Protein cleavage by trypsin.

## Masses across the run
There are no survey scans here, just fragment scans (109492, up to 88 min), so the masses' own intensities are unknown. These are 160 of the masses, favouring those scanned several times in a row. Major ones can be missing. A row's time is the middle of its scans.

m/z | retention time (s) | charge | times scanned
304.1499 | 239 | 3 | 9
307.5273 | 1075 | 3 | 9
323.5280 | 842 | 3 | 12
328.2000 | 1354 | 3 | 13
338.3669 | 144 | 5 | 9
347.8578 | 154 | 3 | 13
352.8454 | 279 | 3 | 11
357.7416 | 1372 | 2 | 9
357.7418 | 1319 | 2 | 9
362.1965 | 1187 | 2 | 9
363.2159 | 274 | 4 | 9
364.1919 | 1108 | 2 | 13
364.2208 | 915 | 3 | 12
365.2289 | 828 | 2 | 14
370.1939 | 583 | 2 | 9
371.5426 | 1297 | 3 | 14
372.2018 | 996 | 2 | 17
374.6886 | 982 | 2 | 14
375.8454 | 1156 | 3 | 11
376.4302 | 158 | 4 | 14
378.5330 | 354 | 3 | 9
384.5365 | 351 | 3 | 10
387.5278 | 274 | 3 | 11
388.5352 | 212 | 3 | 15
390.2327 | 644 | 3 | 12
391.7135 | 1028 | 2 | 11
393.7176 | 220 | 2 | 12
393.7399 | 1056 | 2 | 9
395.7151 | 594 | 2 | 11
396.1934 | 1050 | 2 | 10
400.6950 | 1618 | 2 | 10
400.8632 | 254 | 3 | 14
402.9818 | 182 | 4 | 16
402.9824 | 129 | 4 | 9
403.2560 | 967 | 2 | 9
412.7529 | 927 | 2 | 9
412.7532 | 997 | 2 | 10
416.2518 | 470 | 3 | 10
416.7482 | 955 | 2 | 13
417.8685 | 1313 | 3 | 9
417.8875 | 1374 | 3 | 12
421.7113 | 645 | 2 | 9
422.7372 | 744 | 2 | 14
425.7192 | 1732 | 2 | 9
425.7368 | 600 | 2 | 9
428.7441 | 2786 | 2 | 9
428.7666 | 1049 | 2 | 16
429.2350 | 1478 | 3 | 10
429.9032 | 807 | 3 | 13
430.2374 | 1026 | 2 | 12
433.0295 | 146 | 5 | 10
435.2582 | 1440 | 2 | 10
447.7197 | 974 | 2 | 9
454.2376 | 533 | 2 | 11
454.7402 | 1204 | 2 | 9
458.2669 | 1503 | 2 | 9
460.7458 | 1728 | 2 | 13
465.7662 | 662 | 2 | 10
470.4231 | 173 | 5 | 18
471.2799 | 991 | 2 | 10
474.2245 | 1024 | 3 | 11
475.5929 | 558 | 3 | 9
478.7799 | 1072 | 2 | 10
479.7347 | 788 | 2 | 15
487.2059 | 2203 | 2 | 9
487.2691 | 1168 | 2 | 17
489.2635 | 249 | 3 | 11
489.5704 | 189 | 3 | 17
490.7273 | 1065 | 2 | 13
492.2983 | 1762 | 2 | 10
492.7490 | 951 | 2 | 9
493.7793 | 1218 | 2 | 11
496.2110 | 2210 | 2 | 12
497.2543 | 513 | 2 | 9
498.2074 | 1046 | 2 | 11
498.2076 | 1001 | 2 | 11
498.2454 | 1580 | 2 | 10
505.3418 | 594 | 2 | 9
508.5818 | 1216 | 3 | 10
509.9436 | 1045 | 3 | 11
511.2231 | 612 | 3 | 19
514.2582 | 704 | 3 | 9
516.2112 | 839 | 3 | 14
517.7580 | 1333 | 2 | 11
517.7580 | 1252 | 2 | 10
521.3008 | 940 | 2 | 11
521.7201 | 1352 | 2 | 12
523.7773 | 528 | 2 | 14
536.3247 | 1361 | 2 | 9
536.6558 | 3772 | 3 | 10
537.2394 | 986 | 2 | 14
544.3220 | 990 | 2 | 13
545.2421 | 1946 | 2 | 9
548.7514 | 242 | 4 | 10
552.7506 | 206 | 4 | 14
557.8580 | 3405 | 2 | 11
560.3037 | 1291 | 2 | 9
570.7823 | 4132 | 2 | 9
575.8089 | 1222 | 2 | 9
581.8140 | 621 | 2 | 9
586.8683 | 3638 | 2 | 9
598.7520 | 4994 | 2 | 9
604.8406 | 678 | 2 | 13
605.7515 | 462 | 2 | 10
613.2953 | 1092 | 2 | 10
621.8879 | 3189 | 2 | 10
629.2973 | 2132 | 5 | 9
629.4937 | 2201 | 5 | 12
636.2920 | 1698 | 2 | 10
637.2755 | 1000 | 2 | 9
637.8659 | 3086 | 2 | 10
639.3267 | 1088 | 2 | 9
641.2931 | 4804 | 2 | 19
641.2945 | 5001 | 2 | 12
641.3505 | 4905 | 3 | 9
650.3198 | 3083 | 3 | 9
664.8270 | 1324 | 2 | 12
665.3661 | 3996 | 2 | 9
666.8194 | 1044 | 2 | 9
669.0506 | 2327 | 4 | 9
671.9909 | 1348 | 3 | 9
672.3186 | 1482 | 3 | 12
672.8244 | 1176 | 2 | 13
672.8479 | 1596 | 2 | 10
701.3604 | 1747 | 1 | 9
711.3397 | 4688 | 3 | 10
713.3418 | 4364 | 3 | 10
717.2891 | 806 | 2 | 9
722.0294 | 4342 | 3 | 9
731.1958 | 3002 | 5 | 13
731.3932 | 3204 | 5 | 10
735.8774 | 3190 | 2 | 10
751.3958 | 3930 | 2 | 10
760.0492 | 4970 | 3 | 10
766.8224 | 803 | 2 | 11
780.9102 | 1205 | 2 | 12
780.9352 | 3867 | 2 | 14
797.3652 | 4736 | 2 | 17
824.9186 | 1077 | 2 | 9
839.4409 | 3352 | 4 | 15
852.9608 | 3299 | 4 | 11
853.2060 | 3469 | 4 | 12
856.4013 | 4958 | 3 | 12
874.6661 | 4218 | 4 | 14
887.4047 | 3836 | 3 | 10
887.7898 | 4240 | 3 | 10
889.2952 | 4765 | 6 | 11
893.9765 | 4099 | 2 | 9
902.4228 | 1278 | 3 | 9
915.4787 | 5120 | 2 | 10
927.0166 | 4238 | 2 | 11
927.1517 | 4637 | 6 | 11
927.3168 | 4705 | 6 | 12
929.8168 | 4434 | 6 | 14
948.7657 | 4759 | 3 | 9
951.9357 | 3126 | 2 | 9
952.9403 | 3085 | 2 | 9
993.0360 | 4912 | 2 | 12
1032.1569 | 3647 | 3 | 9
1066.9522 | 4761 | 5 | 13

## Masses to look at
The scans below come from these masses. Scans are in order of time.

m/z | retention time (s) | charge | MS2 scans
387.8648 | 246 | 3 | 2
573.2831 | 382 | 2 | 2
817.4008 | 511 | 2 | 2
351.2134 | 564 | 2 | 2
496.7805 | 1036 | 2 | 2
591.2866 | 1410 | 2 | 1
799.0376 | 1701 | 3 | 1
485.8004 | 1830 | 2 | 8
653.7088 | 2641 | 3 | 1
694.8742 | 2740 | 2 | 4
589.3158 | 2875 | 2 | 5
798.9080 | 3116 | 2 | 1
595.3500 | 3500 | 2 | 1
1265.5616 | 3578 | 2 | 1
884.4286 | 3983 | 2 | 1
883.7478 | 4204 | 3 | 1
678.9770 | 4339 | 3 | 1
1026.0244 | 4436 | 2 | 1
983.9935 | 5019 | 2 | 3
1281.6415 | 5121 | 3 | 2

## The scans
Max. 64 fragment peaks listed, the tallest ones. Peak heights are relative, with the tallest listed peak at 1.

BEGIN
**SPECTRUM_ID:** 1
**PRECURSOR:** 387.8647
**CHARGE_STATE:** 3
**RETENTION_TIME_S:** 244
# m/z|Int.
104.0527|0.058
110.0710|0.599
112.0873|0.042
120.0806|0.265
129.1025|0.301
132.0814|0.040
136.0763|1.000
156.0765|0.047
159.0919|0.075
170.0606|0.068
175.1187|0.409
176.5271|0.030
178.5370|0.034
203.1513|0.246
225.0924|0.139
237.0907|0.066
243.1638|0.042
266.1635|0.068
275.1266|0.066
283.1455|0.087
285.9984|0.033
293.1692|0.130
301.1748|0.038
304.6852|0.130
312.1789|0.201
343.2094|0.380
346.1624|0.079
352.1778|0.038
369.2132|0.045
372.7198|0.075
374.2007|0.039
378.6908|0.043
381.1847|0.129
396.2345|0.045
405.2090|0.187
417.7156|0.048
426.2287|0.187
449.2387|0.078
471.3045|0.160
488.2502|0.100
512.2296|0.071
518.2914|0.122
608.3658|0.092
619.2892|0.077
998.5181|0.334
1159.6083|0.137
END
Sequence: YFNEHKPAR (99%)
Peak labels: y1+ = 175.1187; y3+ = 343.2094; y4+ = 471.3045; y5+ = 608.3658; y5++ = 304.6852; y7++ = 426.2287; y8+ = 998.5181; y7-NH3++ = 417.7156; a2+ = 283.1455; int. HK = 266.1635; H immonium = 110.0710; R-NH3 immonium = 112.0873; F immonium = 120.0806; Y immonium = 136.0763

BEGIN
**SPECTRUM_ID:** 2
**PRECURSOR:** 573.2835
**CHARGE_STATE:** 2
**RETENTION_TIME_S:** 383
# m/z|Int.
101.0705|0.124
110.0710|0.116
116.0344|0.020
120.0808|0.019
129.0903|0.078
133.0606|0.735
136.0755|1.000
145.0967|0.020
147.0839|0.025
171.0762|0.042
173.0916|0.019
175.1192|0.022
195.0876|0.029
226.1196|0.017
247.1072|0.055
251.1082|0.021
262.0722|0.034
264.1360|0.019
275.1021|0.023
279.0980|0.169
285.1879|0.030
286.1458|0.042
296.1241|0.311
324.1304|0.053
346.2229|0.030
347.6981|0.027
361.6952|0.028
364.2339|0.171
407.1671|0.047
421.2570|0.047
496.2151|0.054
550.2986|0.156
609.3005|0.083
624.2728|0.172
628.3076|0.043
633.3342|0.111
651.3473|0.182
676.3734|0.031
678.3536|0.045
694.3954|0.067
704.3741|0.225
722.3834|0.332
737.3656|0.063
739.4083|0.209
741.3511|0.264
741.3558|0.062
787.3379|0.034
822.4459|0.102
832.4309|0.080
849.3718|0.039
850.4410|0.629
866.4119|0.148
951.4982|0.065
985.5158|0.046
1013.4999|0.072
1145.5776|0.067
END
Sequence: LIHGETAQYN (99%)
Peak labels: y1+ = 133.0606; y2+ = 296.1241; b3+ = 364.2339; b4+ = 421.2570; b5+ = 550.2986; b6+ = 651.3473; b7+ = 722.3834; b7++ = 361.6952; b8+ = 850.4410; b9+ = 1013.4999; y1-NH3+ = 116.0344; y2-NH3+ = 279.0980; b3-H2O+ = 346.2229; b6-H2O+ = 633.3342; b7-H2O+ = 704.3741; b8-H2O+ = 832.4309; a8+ = 822.4459; a9+ = 985.5158; int. TA-CO = 145.0967; int. TA = 173.0916; int. HG = 195.0876; int. HGE = 324.1304; Q immonium = 101.0705; H immonium = 110.0710; Y immonium = 136.0755

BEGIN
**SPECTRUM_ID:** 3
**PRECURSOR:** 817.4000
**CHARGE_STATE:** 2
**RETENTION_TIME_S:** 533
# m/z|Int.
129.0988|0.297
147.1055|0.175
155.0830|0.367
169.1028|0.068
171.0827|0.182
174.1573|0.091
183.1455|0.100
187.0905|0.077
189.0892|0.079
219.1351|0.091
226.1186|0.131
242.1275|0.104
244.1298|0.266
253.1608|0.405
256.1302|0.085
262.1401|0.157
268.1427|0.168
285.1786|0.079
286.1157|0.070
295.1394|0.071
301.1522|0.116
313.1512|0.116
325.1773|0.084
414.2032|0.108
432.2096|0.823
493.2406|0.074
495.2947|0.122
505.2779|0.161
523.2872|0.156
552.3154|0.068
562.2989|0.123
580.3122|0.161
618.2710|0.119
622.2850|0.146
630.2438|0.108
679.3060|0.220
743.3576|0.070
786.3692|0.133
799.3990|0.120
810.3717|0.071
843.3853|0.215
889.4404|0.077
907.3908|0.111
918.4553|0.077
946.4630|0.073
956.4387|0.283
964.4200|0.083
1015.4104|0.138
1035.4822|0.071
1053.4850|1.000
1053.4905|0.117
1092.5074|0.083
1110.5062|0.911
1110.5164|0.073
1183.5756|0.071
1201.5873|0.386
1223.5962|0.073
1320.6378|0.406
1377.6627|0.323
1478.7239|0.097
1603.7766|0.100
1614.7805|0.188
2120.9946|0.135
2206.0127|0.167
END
Sequence: GPTGPPGSPGGQGPQGER as its M+1 isotope (35%) or none of these (65%)
Peak labels: y13+ = 1223.5962; y14+ = 1320.6378; y15+ = 1377.6627; y16+ = 1478.7239; b2+ = 155.0830; b3+ = 256.1302; b4+ = 313.1512; y8-H2O+ = 810.3717; b4-H2O+ = 295.1394

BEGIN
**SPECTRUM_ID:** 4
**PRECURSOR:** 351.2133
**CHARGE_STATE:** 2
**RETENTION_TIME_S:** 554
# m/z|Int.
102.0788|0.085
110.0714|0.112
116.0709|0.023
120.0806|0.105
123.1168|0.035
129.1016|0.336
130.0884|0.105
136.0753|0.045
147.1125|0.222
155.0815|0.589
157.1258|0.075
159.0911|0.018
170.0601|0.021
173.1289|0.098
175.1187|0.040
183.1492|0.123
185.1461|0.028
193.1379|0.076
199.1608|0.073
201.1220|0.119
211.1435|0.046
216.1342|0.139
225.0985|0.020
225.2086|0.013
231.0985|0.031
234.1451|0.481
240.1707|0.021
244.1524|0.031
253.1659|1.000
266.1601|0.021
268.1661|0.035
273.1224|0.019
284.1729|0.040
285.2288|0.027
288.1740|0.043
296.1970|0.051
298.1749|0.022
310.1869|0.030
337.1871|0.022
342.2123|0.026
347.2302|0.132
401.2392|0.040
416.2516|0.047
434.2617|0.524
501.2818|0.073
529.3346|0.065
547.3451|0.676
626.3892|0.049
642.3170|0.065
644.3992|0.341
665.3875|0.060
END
Sequence: GPLSLSK (99%)
Peak labels: y1+ = 147.1125; y2+ = 234.1451; y3+ = 347.2302; y4+ = 434.2617; y5+ = 547.3451; y6+ = 644.3992; b2+ = 155.0815; b3+ = 268.1661; y1-H2O+ = 129.1016; y1-NH3+ = 130.0884; y2-H2O+ = 216.1342; y4-H2O+ = 416.2516; y5-H2O+ = 529.3346; y6-H2O+ = 626.3892; b4-H2O+ = 337.1871; a3+ = 240.1707; parent-H2O++ = 342.2123; int. LS-CO = 173.1289; int. PL-CO = 183.1492; int. LS = 201.1220; int. PL = 211.1435; int. PLS = 298.1749; int. LSLS = 401.2392

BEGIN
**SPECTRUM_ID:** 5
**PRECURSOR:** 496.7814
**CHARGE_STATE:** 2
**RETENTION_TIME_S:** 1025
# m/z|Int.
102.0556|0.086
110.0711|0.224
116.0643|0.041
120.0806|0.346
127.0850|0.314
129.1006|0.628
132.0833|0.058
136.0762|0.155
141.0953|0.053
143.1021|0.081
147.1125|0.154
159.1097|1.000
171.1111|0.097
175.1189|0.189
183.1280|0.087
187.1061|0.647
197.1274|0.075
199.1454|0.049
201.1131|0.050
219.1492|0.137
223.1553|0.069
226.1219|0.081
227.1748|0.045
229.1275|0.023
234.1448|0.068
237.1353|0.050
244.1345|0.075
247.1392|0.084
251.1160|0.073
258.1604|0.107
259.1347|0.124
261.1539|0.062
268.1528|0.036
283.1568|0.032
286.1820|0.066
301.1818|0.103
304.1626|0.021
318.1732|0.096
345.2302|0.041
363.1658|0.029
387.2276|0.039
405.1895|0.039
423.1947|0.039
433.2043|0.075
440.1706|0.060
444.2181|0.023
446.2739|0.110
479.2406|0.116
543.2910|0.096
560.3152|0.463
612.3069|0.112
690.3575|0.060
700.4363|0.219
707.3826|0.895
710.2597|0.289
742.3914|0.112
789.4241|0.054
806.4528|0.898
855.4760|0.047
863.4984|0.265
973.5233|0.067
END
Sequence: SVVFNTVAR (98%)
Peak labels: y1+ = 175.1189; y4+ = 446.2739; y5+ = 560.3152; y6+ = 707.3826; y7+ = 806.4528; b2+ = 187.1061; y2-NH3+ = 229.1275; y5-NH3+ = 543.2910; y6-NH3+ = 690.3575; y7-NH3+ = 789.4241; int. VA = 171.1111; int. VV = 199.1454; int. FNT = 363.1658; F immonium = 120.0806

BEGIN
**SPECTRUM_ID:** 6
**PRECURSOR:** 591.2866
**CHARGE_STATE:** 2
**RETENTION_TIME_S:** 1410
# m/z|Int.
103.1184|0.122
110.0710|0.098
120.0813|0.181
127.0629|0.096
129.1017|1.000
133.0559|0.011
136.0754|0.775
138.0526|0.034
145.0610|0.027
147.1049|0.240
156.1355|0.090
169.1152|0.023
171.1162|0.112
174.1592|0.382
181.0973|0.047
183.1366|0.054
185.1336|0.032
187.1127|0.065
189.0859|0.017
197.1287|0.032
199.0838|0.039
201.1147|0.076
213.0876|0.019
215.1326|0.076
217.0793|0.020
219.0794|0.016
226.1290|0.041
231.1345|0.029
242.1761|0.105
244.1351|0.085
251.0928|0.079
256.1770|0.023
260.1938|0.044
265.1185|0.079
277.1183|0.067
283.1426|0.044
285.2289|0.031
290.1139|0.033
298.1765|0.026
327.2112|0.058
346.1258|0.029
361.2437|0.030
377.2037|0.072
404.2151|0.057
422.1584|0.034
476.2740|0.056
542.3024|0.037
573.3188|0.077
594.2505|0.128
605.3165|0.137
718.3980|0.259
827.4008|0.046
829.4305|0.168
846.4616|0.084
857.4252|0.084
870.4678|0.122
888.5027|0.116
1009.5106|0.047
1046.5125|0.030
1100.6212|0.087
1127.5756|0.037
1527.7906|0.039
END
Sequence: GDYQLEDTLK (99%)
Peak labels: y2+ = 260.1938; y3+ = 361.2437; y4+ = 476.2740; y5+ = 605.3165; y6+ = 718.3980; y7+ = 846.4616; y8+ = 1009.5106; y1-H2O+ = 129.1017; y7-NH3+ = 829.4305; a2+ = 145.0610; int. EDT = 346.1258; Y immonium = 136.0754

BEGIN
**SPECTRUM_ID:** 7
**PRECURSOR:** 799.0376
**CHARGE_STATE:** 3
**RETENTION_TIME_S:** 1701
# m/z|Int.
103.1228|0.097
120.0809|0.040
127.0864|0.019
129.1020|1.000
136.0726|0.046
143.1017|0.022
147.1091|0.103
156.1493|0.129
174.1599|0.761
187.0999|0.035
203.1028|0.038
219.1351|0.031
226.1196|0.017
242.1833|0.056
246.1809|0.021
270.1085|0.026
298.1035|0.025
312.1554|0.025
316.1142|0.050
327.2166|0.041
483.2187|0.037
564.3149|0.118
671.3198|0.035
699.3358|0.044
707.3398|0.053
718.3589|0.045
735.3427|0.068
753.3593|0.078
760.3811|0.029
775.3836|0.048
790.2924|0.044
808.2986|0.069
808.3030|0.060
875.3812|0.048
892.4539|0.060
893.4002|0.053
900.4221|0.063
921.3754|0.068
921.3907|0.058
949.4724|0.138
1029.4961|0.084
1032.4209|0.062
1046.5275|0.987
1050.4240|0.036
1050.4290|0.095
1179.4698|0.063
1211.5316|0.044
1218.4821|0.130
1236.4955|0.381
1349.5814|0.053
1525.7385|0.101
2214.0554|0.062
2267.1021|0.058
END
Sequence: EM[Oxidation]HHEQLEEGLPGDNVGFNVK (98%)
Peak labels: y2+ = 246.1809; y5+ = 564.3149; y8+ = 892.4539; y9+ = 949.4724; y10+ = 1046.5275; b6+ = 808.3030; b7+ = 921.3907; b8+ = 1050.4290; b9+ = 1179.4698; b10+ = 1236.4955; b11+ = 1349.5814; y1-H2O+ = 129.1020; y10-NH3+ = 1029.4961; b6-H2O+ = 790.2924; b8-H2O+ = 1032.4209; b10-H2O+ = 1218.4821; int. PGD = 270.1085; int. EEG-H2O = 298.1035; int. EEG = 316.1142; int. PGDNV = 483.2187; F immonium = 120.0809

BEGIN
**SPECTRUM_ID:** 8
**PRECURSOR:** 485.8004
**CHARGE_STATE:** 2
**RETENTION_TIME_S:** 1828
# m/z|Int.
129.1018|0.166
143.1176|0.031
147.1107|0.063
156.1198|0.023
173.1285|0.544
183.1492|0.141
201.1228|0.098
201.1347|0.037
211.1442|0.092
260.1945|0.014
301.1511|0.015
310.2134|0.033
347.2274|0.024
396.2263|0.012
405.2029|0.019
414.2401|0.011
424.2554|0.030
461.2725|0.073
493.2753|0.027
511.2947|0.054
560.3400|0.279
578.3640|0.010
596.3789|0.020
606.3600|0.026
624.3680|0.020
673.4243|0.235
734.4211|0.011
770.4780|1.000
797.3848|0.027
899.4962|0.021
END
Sequence: TVPLVNSLK (99%)
Peak labels: y1+ = 147.1107; y2+ = 260.1945; y3+ = 347.2274; y4+ = 461.2725; y5+ = 560.3400; y6+ = 673.4243; y7+ = 770.4780; b2+ = 201.1228; b6+ = 624.3680; y1-H2O+ = 129.1018; b6-H2O+ = 606.3600; a2+ = 173.1285; a6+ = 596.3789; int. PL-CO = 183.1492; int. PL = 211.1442; int. VNS = 301.1511; int. VPL = 310.2134; int. PLVN = 424.2554

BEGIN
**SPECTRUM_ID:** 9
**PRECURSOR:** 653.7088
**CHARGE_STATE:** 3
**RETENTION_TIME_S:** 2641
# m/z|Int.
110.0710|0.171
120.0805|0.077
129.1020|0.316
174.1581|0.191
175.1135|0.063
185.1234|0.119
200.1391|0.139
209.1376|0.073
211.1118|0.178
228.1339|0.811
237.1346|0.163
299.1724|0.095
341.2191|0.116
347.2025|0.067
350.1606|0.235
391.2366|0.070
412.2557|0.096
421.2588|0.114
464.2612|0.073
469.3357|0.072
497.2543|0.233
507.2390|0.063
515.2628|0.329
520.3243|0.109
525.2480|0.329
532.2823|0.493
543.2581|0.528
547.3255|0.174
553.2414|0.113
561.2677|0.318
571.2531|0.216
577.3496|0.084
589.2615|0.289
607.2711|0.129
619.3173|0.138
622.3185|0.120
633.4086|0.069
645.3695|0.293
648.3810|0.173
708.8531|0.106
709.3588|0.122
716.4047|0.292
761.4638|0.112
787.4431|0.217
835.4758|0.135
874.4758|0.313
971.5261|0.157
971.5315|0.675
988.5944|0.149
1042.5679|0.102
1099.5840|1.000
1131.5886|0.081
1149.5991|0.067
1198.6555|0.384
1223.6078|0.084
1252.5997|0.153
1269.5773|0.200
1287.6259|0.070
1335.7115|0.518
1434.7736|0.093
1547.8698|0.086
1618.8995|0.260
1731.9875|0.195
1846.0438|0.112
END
Sequence: LNIAIVHVGAPSAALNAATR (99%)
Peak labels: y3+ = 347.2025; y5+ = 532.2823; y6+ = 645.3695; y7+ = 716.4047; y8+ = 787.4431; y9+ = 874.4758; y10+ = 971.5261; y11+ = 1042.5679; y12+ = 1099.5840; y13+ = 1198.6555; y14+ = 1335.7115; y15+ = 1434.7736; y16+ = 1547.8698; y17+ = 1618.8995; y18+ = 1731.9875; y19+ = 1846.0438; b2+ = 228.1339; b3+ = 341.2191; b4+ = 412.2557; b7+ = 761.4638; b10+ = 988.5944; y5-NH3+ = 515.2628; a2+ = 200.1391; int. VH-CO = 209.1376; int. VH = 237.1346; int. NIA = 299.1724; int. AIVH = 421.2588; H immonium = 110.0710

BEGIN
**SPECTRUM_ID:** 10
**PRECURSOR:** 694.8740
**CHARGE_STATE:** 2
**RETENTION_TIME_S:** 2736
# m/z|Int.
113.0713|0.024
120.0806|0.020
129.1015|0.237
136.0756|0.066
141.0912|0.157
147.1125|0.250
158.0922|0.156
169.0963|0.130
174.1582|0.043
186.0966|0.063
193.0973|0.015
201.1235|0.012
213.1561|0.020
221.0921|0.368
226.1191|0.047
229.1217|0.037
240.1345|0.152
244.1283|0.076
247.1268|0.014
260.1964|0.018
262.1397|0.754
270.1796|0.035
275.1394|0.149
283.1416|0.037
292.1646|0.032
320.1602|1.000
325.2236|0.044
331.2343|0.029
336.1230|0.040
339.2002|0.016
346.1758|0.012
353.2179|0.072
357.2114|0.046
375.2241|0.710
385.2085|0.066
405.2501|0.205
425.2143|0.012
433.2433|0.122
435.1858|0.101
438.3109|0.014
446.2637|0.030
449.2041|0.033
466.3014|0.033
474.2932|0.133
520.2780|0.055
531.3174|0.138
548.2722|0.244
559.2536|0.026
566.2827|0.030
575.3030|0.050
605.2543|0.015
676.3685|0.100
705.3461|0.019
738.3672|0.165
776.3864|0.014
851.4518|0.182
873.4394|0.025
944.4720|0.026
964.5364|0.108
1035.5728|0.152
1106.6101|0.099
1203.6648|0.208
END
Sequence: NAPAALLYEDALK (99%)
Peak labels: y1+ = 147.1125; y2+ = 260.1964; y3+ = 331.2343; y4+ = 446.2637; y5+ = 575.3030; y6+ = 738.3672; y7+ = 851.4518; y8+ = 964.5364; y9+ = 1035.5728; y10+ = 1106.6101; y11+ = 1203.6648; b3+ = 283.1416; b5+ = 425.2143; y1-H2O+ = 129.1015; a2+ = 158.0922; int. APA = 240.1345; int. PAAL = 353.2179; int. PAALL = 466.3014; Y immonium = 136.0756

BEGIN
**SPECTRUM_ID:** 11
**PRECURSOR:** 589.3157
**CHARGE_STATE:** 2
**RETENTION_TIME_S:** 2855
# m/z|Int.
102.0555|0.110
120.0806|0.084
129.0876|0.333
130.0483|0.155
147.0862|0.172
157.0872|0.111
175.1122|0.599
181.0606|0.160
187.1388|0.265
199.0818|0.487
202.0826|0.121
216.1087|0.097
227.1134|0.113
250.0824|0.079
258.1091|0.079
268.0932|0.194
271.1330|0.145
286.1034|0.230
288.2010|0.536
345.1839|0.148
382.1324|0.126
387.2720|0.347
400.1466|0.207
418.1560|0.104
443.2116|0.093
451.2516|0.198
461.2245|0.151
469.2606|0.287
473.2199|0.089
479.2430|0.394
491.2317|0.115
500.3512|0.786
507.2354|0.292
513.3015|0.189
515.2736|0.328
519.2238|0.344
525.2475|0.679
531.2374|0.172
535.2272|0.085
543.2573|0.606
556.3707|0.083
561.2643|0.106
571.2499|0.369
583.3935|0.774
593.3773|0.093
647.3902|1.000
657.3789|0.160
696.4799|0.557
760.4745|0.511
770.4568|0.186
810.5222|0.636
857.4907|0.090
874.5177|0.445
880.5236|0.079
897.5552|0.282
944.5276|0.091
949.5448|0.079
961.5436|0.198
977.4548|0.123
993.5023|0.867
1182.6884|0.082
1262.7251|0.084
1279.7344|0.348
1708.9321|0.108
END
Sequence: [Acetyl]-SSSNIM[Oxidation]LVLR (99%)
Peak labels: y2+ = 288.2010; y3+ = 387.2720; y4+ = 500.3512; y5+ = 647.3902; y6+ = 760.4745; y7+ = 874.5177; y8+ = 961.5436; b1+ = 130.0483; b4+ = 418.1560; b5+ = 531.2374; y5-CH4SO+ = 583.3935; y7-NH3+ = 857.4907; y8-NH3+ = 944.5276; b3-H2O+ = 286.1034; b4-H2O+ = 400.1466; a1+ = 102.0555

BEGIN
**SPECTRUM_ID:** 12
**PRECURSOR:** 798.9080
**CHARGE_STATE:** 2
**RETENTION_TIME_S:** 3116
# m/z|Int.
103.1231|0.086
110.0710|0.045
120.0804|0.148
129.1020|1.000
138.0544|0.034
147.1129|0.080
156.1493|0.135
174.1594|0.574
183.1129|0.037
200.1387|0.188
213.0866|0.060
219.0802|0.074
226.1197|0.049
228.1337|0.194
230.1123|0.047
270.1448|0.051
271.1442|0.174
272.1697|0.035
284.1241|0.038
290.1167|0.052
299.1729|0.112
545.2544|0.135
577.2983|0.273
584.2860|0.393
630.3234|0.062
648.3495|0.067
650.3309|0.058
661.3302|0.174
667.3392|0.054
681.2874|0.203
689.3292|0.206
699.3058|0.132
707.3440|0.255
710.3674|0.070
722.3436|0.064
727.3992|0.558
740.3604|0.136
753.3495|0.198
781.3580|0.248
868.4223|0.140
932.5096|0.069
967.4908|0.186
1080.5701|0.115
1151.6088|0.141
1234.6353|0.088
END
Sequence: NLAM[Oxidation]ALVQYPDFAK (99%)
Peak labels: y1+ = 147.1129; y5+ = 577.2983; y6+ = 740.3604; y7+ = 868.4223; y8+ = 967.4908; y9+ = 1080.5701; y10+ = 1151.6088; b2+ = 228.1337; b3+ = 299.1729; b6+ = 630.3234; y1-H2O+ = 129.1020; y6-H2O+ = 722.3436; a2+ = 200.1387; int. AM[Oxidation]A = 290.1167; F immonium = 120.0804

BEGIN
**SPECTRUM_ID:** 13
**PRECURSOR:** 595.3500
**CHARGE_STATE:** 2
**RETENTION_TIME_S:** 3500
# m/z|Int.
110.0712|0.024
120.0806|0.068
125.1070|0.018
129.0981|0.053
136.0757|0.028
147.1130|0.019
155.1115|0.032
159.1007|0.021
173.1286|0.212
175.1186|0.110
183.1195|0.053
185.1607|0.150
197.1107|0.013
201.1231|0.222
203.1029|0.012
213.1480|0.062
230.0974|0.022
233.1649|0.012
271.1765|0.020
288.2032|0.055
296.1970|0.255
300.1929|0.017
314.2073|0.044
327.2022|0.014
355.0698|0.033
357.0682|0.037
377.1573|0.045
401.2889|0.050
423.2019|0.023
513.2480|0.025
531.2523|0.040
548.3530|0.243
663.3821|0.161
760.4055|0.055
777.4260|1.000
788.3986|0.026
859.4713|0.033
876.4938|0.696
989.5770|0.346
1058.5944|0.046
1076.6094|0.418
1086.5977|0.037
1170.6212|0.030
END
Sequence: LSLVNDFIIR (99%)
Peak labels: y1+ = 175.1186; y2+ = 288.2032; y3+ = 401.2889; y4+ = 548.3530; y5+ = 663.3821; y6+ = 777.4260; y7+ = 876.4938; y8+ = 989.5770; y9+ = 1076.6094; b2+ = 201.1231; b3+ = 314.2073; y2-NH3+ = 271.1765; y6-NH3+ = 760.4055; y7-NH3+ = 859.4713; y9-H2O+ = 1058.5944; b3-H2O+ = 296.1970; a2+ = 173.1286; int. SLV = 300.1929; int. LVN = 327.2022; F immonium = 120.0806

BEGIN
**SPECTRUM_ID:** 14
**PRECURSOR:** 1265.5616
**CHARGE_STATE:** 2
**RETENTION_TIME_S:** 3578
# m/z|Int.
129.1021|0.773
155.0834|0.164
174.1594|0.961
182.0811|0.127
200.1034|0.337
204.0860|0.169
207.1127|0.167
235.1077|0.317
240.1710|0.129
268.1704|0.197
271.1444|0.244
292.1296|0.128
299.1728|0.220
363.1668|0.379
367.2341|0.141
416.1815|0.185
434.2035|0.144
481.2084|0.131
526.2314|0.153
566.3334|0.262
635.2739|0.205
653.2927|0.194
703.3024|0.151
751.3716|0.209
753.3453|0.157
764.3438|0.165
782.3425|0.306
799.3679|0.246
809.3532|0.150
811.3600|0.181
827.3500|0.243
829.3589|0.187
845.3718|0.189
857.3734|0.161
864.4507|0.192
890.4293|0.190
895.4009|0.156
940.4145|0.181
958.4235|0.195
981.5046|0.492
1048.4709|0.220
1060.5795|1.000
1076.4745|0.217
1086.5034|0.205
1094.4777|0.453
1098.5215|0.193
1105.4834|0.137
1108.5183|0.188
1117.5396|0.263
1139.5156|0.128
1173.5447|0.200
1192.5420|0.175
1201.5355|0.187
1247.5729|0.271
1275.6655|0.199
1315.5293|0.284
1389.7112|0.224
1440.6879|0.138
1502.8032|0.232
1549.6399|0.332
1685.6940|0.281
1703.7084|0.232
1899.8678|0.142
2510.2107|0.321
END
Sequence: FSPYGTFGTM[Oxidation]SGGENPGIVAQYAY (90%)
Peak labels: y1+ = 182.0811; y3+ = 416.1815; y9+ = 981.5046; b2+ = 235.1077; b6+ = 653.2927; b8+ = 857.3734; b9+ = 958.4235; b10+ = 1105.4834; b15+ = 1549.6399; b17+ = 1703.7084; y4-H2O+ = 526.2314; b6-H2O+ = 635.2739; b7-H2O+ = 782.3425; b9-H2O+ = 940.4145; b17-H2O+ = 1685.6940; a2+ = 207.1127; int. VAQ = 299.1728; int. AQY = 363.1668; int. PGIV = 367.2341; int. AQYA = 434.2035; int. PGIVAQ = 566.3334

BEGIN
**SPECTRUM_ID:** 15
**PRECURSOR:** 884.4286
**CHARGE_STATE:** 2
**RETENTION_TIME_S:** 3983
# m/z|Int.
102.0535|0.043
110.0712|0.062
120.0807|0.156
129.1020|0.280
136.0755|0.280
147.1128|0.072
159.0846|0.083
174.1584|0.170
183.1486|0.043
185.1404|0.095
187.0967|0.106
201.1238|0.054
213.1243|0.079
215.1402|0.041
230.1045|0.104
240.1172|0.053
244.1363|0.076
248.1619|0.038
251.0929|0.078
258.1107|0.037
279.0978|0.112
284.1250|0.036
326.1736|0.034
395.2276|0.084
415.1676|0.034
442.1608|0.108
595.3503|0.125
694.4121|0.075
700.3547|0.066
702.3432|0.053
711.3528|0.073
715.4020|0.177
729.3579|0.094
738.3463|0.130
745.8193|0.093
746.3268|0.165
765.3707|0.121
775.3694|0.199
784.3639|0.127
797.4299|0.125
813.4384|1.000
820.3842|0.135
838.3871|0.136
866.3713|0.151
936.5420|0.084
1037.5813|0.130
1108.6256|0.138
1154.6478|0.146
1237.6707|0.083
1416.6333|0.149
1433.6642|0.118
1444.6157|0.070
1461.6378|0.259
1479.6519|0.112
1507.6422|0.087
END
Sequence: ADNNDEATEIVSLFTK as its M+1 isotope (90%)
Peak labels: y1+ = 147.1128; y2+ = 248.1619; y3+ = 395.2276; y5+ = 595.3503; y6+ = 694.4121; y8+ = 936.5420; y9+ = 1037.5813; y10+ = 1108.6256; y11+ = 1237.6707; y1-H2O+ = 129.1020; E immonium = 102.0535; F immonium = 120.0807

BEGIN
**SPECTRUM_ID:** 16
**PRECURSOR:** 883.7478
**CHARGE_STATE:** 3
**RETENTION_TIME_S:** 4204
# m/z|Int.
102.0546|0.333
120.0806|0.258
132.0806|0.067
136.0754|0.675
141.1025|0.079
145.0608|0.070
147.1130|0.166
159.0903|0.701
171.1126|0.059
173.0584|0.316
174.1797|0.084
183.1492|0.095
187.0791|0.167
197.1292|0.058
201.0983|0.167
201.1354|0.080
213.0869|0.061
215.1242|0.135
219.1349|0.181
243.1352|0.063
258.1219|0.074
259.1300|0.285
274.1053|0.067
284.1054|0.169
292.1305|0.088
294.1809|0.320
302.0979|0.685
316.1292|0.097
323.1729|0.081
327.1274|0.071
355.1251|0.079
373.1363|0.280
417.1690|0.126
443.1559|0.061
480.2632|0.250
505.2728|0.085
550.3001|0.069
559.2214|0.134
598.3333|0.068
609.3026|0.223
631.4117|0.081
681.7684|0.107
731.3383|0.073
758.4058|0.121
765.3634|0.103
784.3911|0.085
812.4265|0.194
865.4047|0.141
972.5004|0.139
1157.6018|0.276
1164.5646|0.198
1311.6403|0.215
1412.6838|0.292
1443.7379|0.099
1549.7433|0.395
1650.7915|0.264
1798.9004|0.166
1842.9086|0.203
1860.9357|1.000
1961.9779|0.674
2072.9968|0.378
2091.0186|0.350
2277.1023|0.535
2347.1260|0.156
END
Sequence: N[Deamidated]GEAWETPLTHTFNAEQIEWFK (90%)
Peak labels: y1+ = 147.1130; y2+ = 294.1809; y3+ = 480.2632; y4+ = 609.3026; y9+ = 1164.5646; y10+ = 1311.6403; y11+ = 1412.6838; y12+ = 1549.7433; y13+ = 1650.7915; y15+ = 1860.9357; y16+ = 1961.9779; y17+ = 2091.0186; y18+ = 2277.1023; b2+ = 173.0584; b3+ = 302.0979; b4+ = 373.1363; b5+ = 559.2214; y15-H2O+ = 1842.9086; y17-H2O+ = 2072.9968; b4-H2O+ = 355.1251; a2+ = 145.0608; a3+ = 274.1053; int. IE = 243.1352; int. AW = 258.1219; int. WE = 316.1292; int. PLTHT = 550.3001; E immonium = 102.0546; F immonium = 120.0806; W immonium = 159.0903

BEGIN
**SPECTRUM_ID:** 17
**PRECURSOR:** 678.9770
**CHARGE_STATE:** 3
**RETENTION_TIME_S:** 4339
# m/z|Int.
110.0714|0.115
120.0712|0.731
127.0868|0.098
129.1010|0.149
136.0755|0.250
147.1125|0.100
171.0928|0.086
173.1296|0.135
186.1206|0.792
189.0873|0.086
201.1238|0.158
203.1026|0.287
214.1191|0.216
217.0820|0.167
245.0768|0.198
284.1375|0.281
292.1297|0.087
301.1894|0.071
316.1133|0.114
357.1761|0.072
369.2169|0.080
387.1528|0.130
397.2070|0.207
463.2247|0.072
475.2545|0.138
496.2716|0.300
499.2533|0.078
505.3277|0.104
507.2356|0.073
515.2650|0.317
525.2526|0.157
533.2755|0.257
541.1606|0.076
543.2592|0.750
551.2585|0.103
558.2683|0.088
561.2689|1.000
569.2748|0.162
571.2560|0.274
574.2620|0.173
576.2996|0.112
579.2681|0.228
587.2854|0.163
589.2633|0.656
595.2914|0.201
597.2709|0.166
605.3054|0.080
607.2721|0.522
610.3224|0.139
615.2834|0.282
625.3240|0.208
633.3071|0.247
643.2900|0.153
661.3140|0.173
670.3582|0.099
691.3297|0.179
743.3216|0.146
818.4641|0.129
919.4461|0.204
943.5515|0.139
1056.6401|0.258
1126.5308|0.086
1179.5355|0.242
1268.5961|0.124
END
Sequence: N[Deamidated]EAAINEIMEDLDTNVDK (90%)
Peak labels: y1+ = 147.1125; y4+ = 475.2545; y5+ = 576.2996; y6+ = 691.3297; y8+ = 919.4461; y10+ = 1179.5355; b2+ = 245.0768; b3+ = 316.1133; b4+ = 387.1528; b7+ = 743.3216; y1-H2O+ = 129.1010; a2+ = 217.0820

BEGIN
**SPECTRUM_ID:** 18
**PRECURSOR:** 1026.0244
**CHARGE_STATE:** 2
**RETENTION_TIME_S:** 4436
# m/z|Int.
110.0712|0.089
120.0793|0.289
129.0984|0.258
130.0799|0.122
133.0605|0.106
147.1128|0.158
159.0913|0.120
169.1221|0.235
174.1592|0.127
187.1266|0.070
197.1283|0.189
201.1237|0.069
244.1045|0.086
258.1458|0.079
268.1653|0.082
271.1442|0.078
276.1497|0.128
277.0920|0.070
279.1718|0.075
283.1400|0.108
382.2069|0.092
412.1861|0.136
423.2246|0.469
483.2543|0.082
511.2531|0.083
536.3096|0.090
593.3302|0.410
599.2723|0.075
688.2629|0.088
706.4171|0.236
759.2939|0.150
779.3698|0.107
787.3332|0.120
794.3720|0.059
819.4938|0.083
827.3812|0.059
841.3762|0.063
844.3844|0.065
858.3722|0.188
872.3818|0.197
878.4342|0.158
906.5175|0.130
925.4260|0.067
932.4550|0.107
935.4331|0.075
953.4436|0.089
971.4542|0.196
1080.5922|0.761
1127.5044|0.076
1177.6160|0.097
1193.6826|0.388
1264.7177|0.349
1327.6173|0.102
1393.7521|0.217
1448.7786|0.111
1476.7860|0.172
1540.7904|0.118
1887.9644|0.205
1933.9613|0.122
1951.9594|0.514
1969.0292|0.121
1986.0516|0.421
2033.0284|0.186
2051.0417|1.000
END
Sequence: VPANEM[Oxidation]EAISSSLLGIFEK (99%)
Peak labels: y1+ = 147.1128; y3+ = 423.2246; y4+ = 536.3096; y5+ = 593.3302; y6+ = 706.4171; y7+ = 819.4938; y8+ = 906.5175; y10+ = 1080.5922; y11+ = 1193.6826; y12+ = 1264.7177; y13+ = 1393.7521; y14+ = 1540.7904; y18+ = 1951.9594; b2+ = 197.1283; b3+ = 268.1653; b4+ = 382.2069; b5+ = 511.2531; b7+ = 787.3332; b8+ = 858.3722; b9+ = 971.4542; y2-H2O+ = 258.1458; y14-CH4SO+ = 1476.7860; y18-CH4SO+ = 1887.9644; y18-H2O+ = 1933.9613; b8-CH4SO+ = 794.3720; b9-H2O+ = 953.4436; b11-H2O+ = 1127.5044; b13-H2O+ = 1327.6173; a5+ = 483.2543; parent+ = 2051.0417; int. IS = 201.1237; int. PAN = 283.1400; int. PANE = 412.1861; int. PANEM[Oxidation]E = 688.2629; F immonium = 120.0793

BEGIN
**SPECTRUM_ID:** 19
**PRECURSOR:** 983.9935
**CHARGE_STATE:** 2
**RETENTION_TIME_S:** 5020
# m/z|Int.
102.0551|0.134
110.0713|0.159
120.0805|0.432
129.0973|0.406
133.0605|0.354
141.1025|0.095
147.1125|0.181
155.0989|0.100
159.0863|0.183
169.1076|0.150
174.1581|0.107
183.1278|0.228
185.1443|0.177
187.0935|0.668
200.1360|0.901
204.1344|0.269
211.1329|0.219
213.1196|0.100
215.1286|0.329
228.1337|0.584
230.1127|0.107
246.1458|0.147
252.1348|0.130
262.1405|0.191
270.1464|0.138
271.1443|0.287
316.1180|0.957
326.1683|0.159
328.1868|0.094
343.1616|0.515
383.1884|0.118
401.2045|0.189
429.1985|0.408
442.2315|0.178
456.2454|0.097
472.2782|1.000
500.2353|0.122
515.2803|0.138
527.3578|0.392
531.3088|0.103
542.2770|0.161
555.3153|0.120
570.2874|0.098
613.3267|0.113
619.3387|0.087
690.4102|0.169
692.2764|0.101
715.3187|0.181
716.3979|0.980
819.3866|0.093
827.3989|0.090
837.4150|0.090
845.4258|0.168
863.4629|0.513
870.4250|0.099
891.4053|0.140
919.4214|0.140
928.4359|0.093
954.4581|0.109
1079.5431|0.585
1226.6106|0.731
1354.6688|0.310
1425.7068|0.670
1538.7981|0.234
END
Sequence: ADEILAQFSEFPFPLDK (99%)
Peak labels: y1+ = 147.1125; y2+ = 262.1405; y4+ = 472.2782; y5+ = 619.3387; y6+ = 716.3979; y7+ = 863.4629; y9+ = 1079.5431; y10+ = 1226.6106; y11+ = 1354.6688; y12+ = 1425.7068; y13+ = 1538.7981; b3+ = 316.1180; b4+ = 429.1985; b5+ = 542.2770; b6+ = 613.3267; b8-H2O+ = 870.4250; a4+ = 401.2045; E immonium = 102.0551; F immonium = 120.0805

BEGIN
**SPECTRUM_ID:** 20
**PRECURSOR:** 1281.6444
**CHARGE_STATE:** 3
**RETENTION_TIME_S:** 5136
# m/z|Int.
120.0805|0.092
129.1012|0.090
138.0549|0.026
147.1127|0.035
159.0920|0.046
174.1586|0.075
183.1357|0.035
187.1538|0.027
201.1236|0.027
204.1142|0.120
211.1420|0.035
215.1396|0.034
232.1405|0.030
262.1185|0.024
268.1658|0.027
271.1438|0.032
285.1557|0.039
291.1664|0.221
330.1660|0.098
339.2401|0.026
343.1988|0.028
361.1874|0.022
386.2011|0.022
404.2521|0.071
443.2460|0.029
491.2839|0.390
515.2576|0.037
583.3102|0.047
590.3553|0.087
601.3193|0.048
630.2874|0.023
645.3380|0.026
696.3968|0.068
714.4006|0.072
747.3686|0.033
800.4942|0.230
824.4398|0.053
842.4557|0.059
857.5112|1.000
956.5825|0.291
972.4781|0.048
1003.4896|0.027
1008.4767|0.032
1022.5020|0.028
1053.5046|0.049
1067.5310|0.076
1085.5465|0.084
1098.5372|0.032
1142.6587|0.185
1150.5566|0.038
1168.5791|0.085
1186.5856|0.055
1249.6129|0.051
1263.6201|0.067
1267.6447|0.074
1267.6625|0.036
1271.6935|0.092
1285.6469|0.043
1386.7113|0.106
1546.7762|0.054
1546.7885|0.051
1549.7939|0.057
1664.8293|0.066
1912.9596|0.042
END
Sequence: TLDLTGLQDGATVNFVGQVTFDYDEWVGPLVSISGK as its M+1 isotope (98%)
Peak labels: y1+ = 147.1127; y3+ = 291.1664; y4+ = 404.2521; y5+ = 491.2839; y6+ = 590.3553; y8+ = 800.4942; y9+ = 857.5112; y10+ = 956.5825; y11+ = 1142.6587; y12+ = 1271.6935; y13+ = 1386.7113; y14+ = 1549.7939; y15+ = 1664.8293; y17+ = 1912.9596; b2+ = 215.1396; b3+ = 330.1660; b4+ = 443.2460; b6+ = 601.3193; b7+ = 714.4006; b8+ = 842.4557; b11+ = 1085.5465; b12+ = 1186.5856; b13+ = 1285.6469; b15+ = 1546.7762; y1-H2O+ = 129.1012; b6-H2O+ = 583.3102; b7-H2O+ = 696.3968; b8-H2O+ = 824.4398; b11-H2O+ = 1067.5310; b12-H2O+ = 1168.5791; b13-H2O+ = 1267.6447; int. TV = 201.1236; int. PL = 211.1420; int. NF = 262.1185; int. GPL = 268.1658; int. VGQ = 285.1557; int. VNF = 361.1874; int. ATVN = 386.2011; F immonium = 120.0805; W immonium = 159.0920

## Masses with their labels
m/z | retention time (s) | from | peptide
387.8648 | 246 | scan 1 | YFNEHKPAR
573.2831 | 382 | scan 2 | LIHGETAQYN
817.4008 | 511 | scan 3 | GPTGPPGSPGGQGPQGER as its M+1 isotope (only a guess)
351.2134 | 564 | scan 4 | GPLSLSK
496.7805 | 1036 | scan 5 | SVVFNTVAR
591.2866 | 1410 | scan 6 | GDYQLEDTLK
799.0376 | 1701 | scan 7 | EM[Oxidation]HHEQLEEGLPGDNVGFNVK
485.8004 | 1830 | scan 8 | TVPLVNSLK
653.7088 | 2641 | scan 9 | LNIAIVHVGAPSAALNAATR
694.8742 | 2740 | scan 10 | NAPAALLYEDALK
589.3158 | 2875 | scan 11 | [Acetyl]-SSSNIM[Oxidation]LVLR
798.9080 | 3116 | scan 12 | NLAM[Oxidation]ALVQYPDFAK
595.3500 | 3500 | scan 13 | LSLVNDFIIR
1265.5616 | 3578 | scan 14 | FSPYGTFGTM[Oxidation]SGGENPGIVAQYAY
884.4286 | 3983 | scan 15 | ADNNDEATEIVSLFTK as its M+1 isotope
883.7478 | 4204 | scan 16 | N[Deamidated]GEAWETPLTHTFNAEQIEWFK
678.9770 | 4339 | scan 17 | N[Deamidated]EAAINEIMEDLDTNVDK
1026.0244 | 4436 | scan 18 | VPANEM[Oxidation]EAISSSLLGIFEK
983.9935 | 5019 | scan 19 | ADEILAQFSEFPFPLDK
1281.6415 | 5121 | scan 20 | TLDLTGLQDGATVNFVGQVTFDYDEWVGPLVSISGK as its M+1 isotope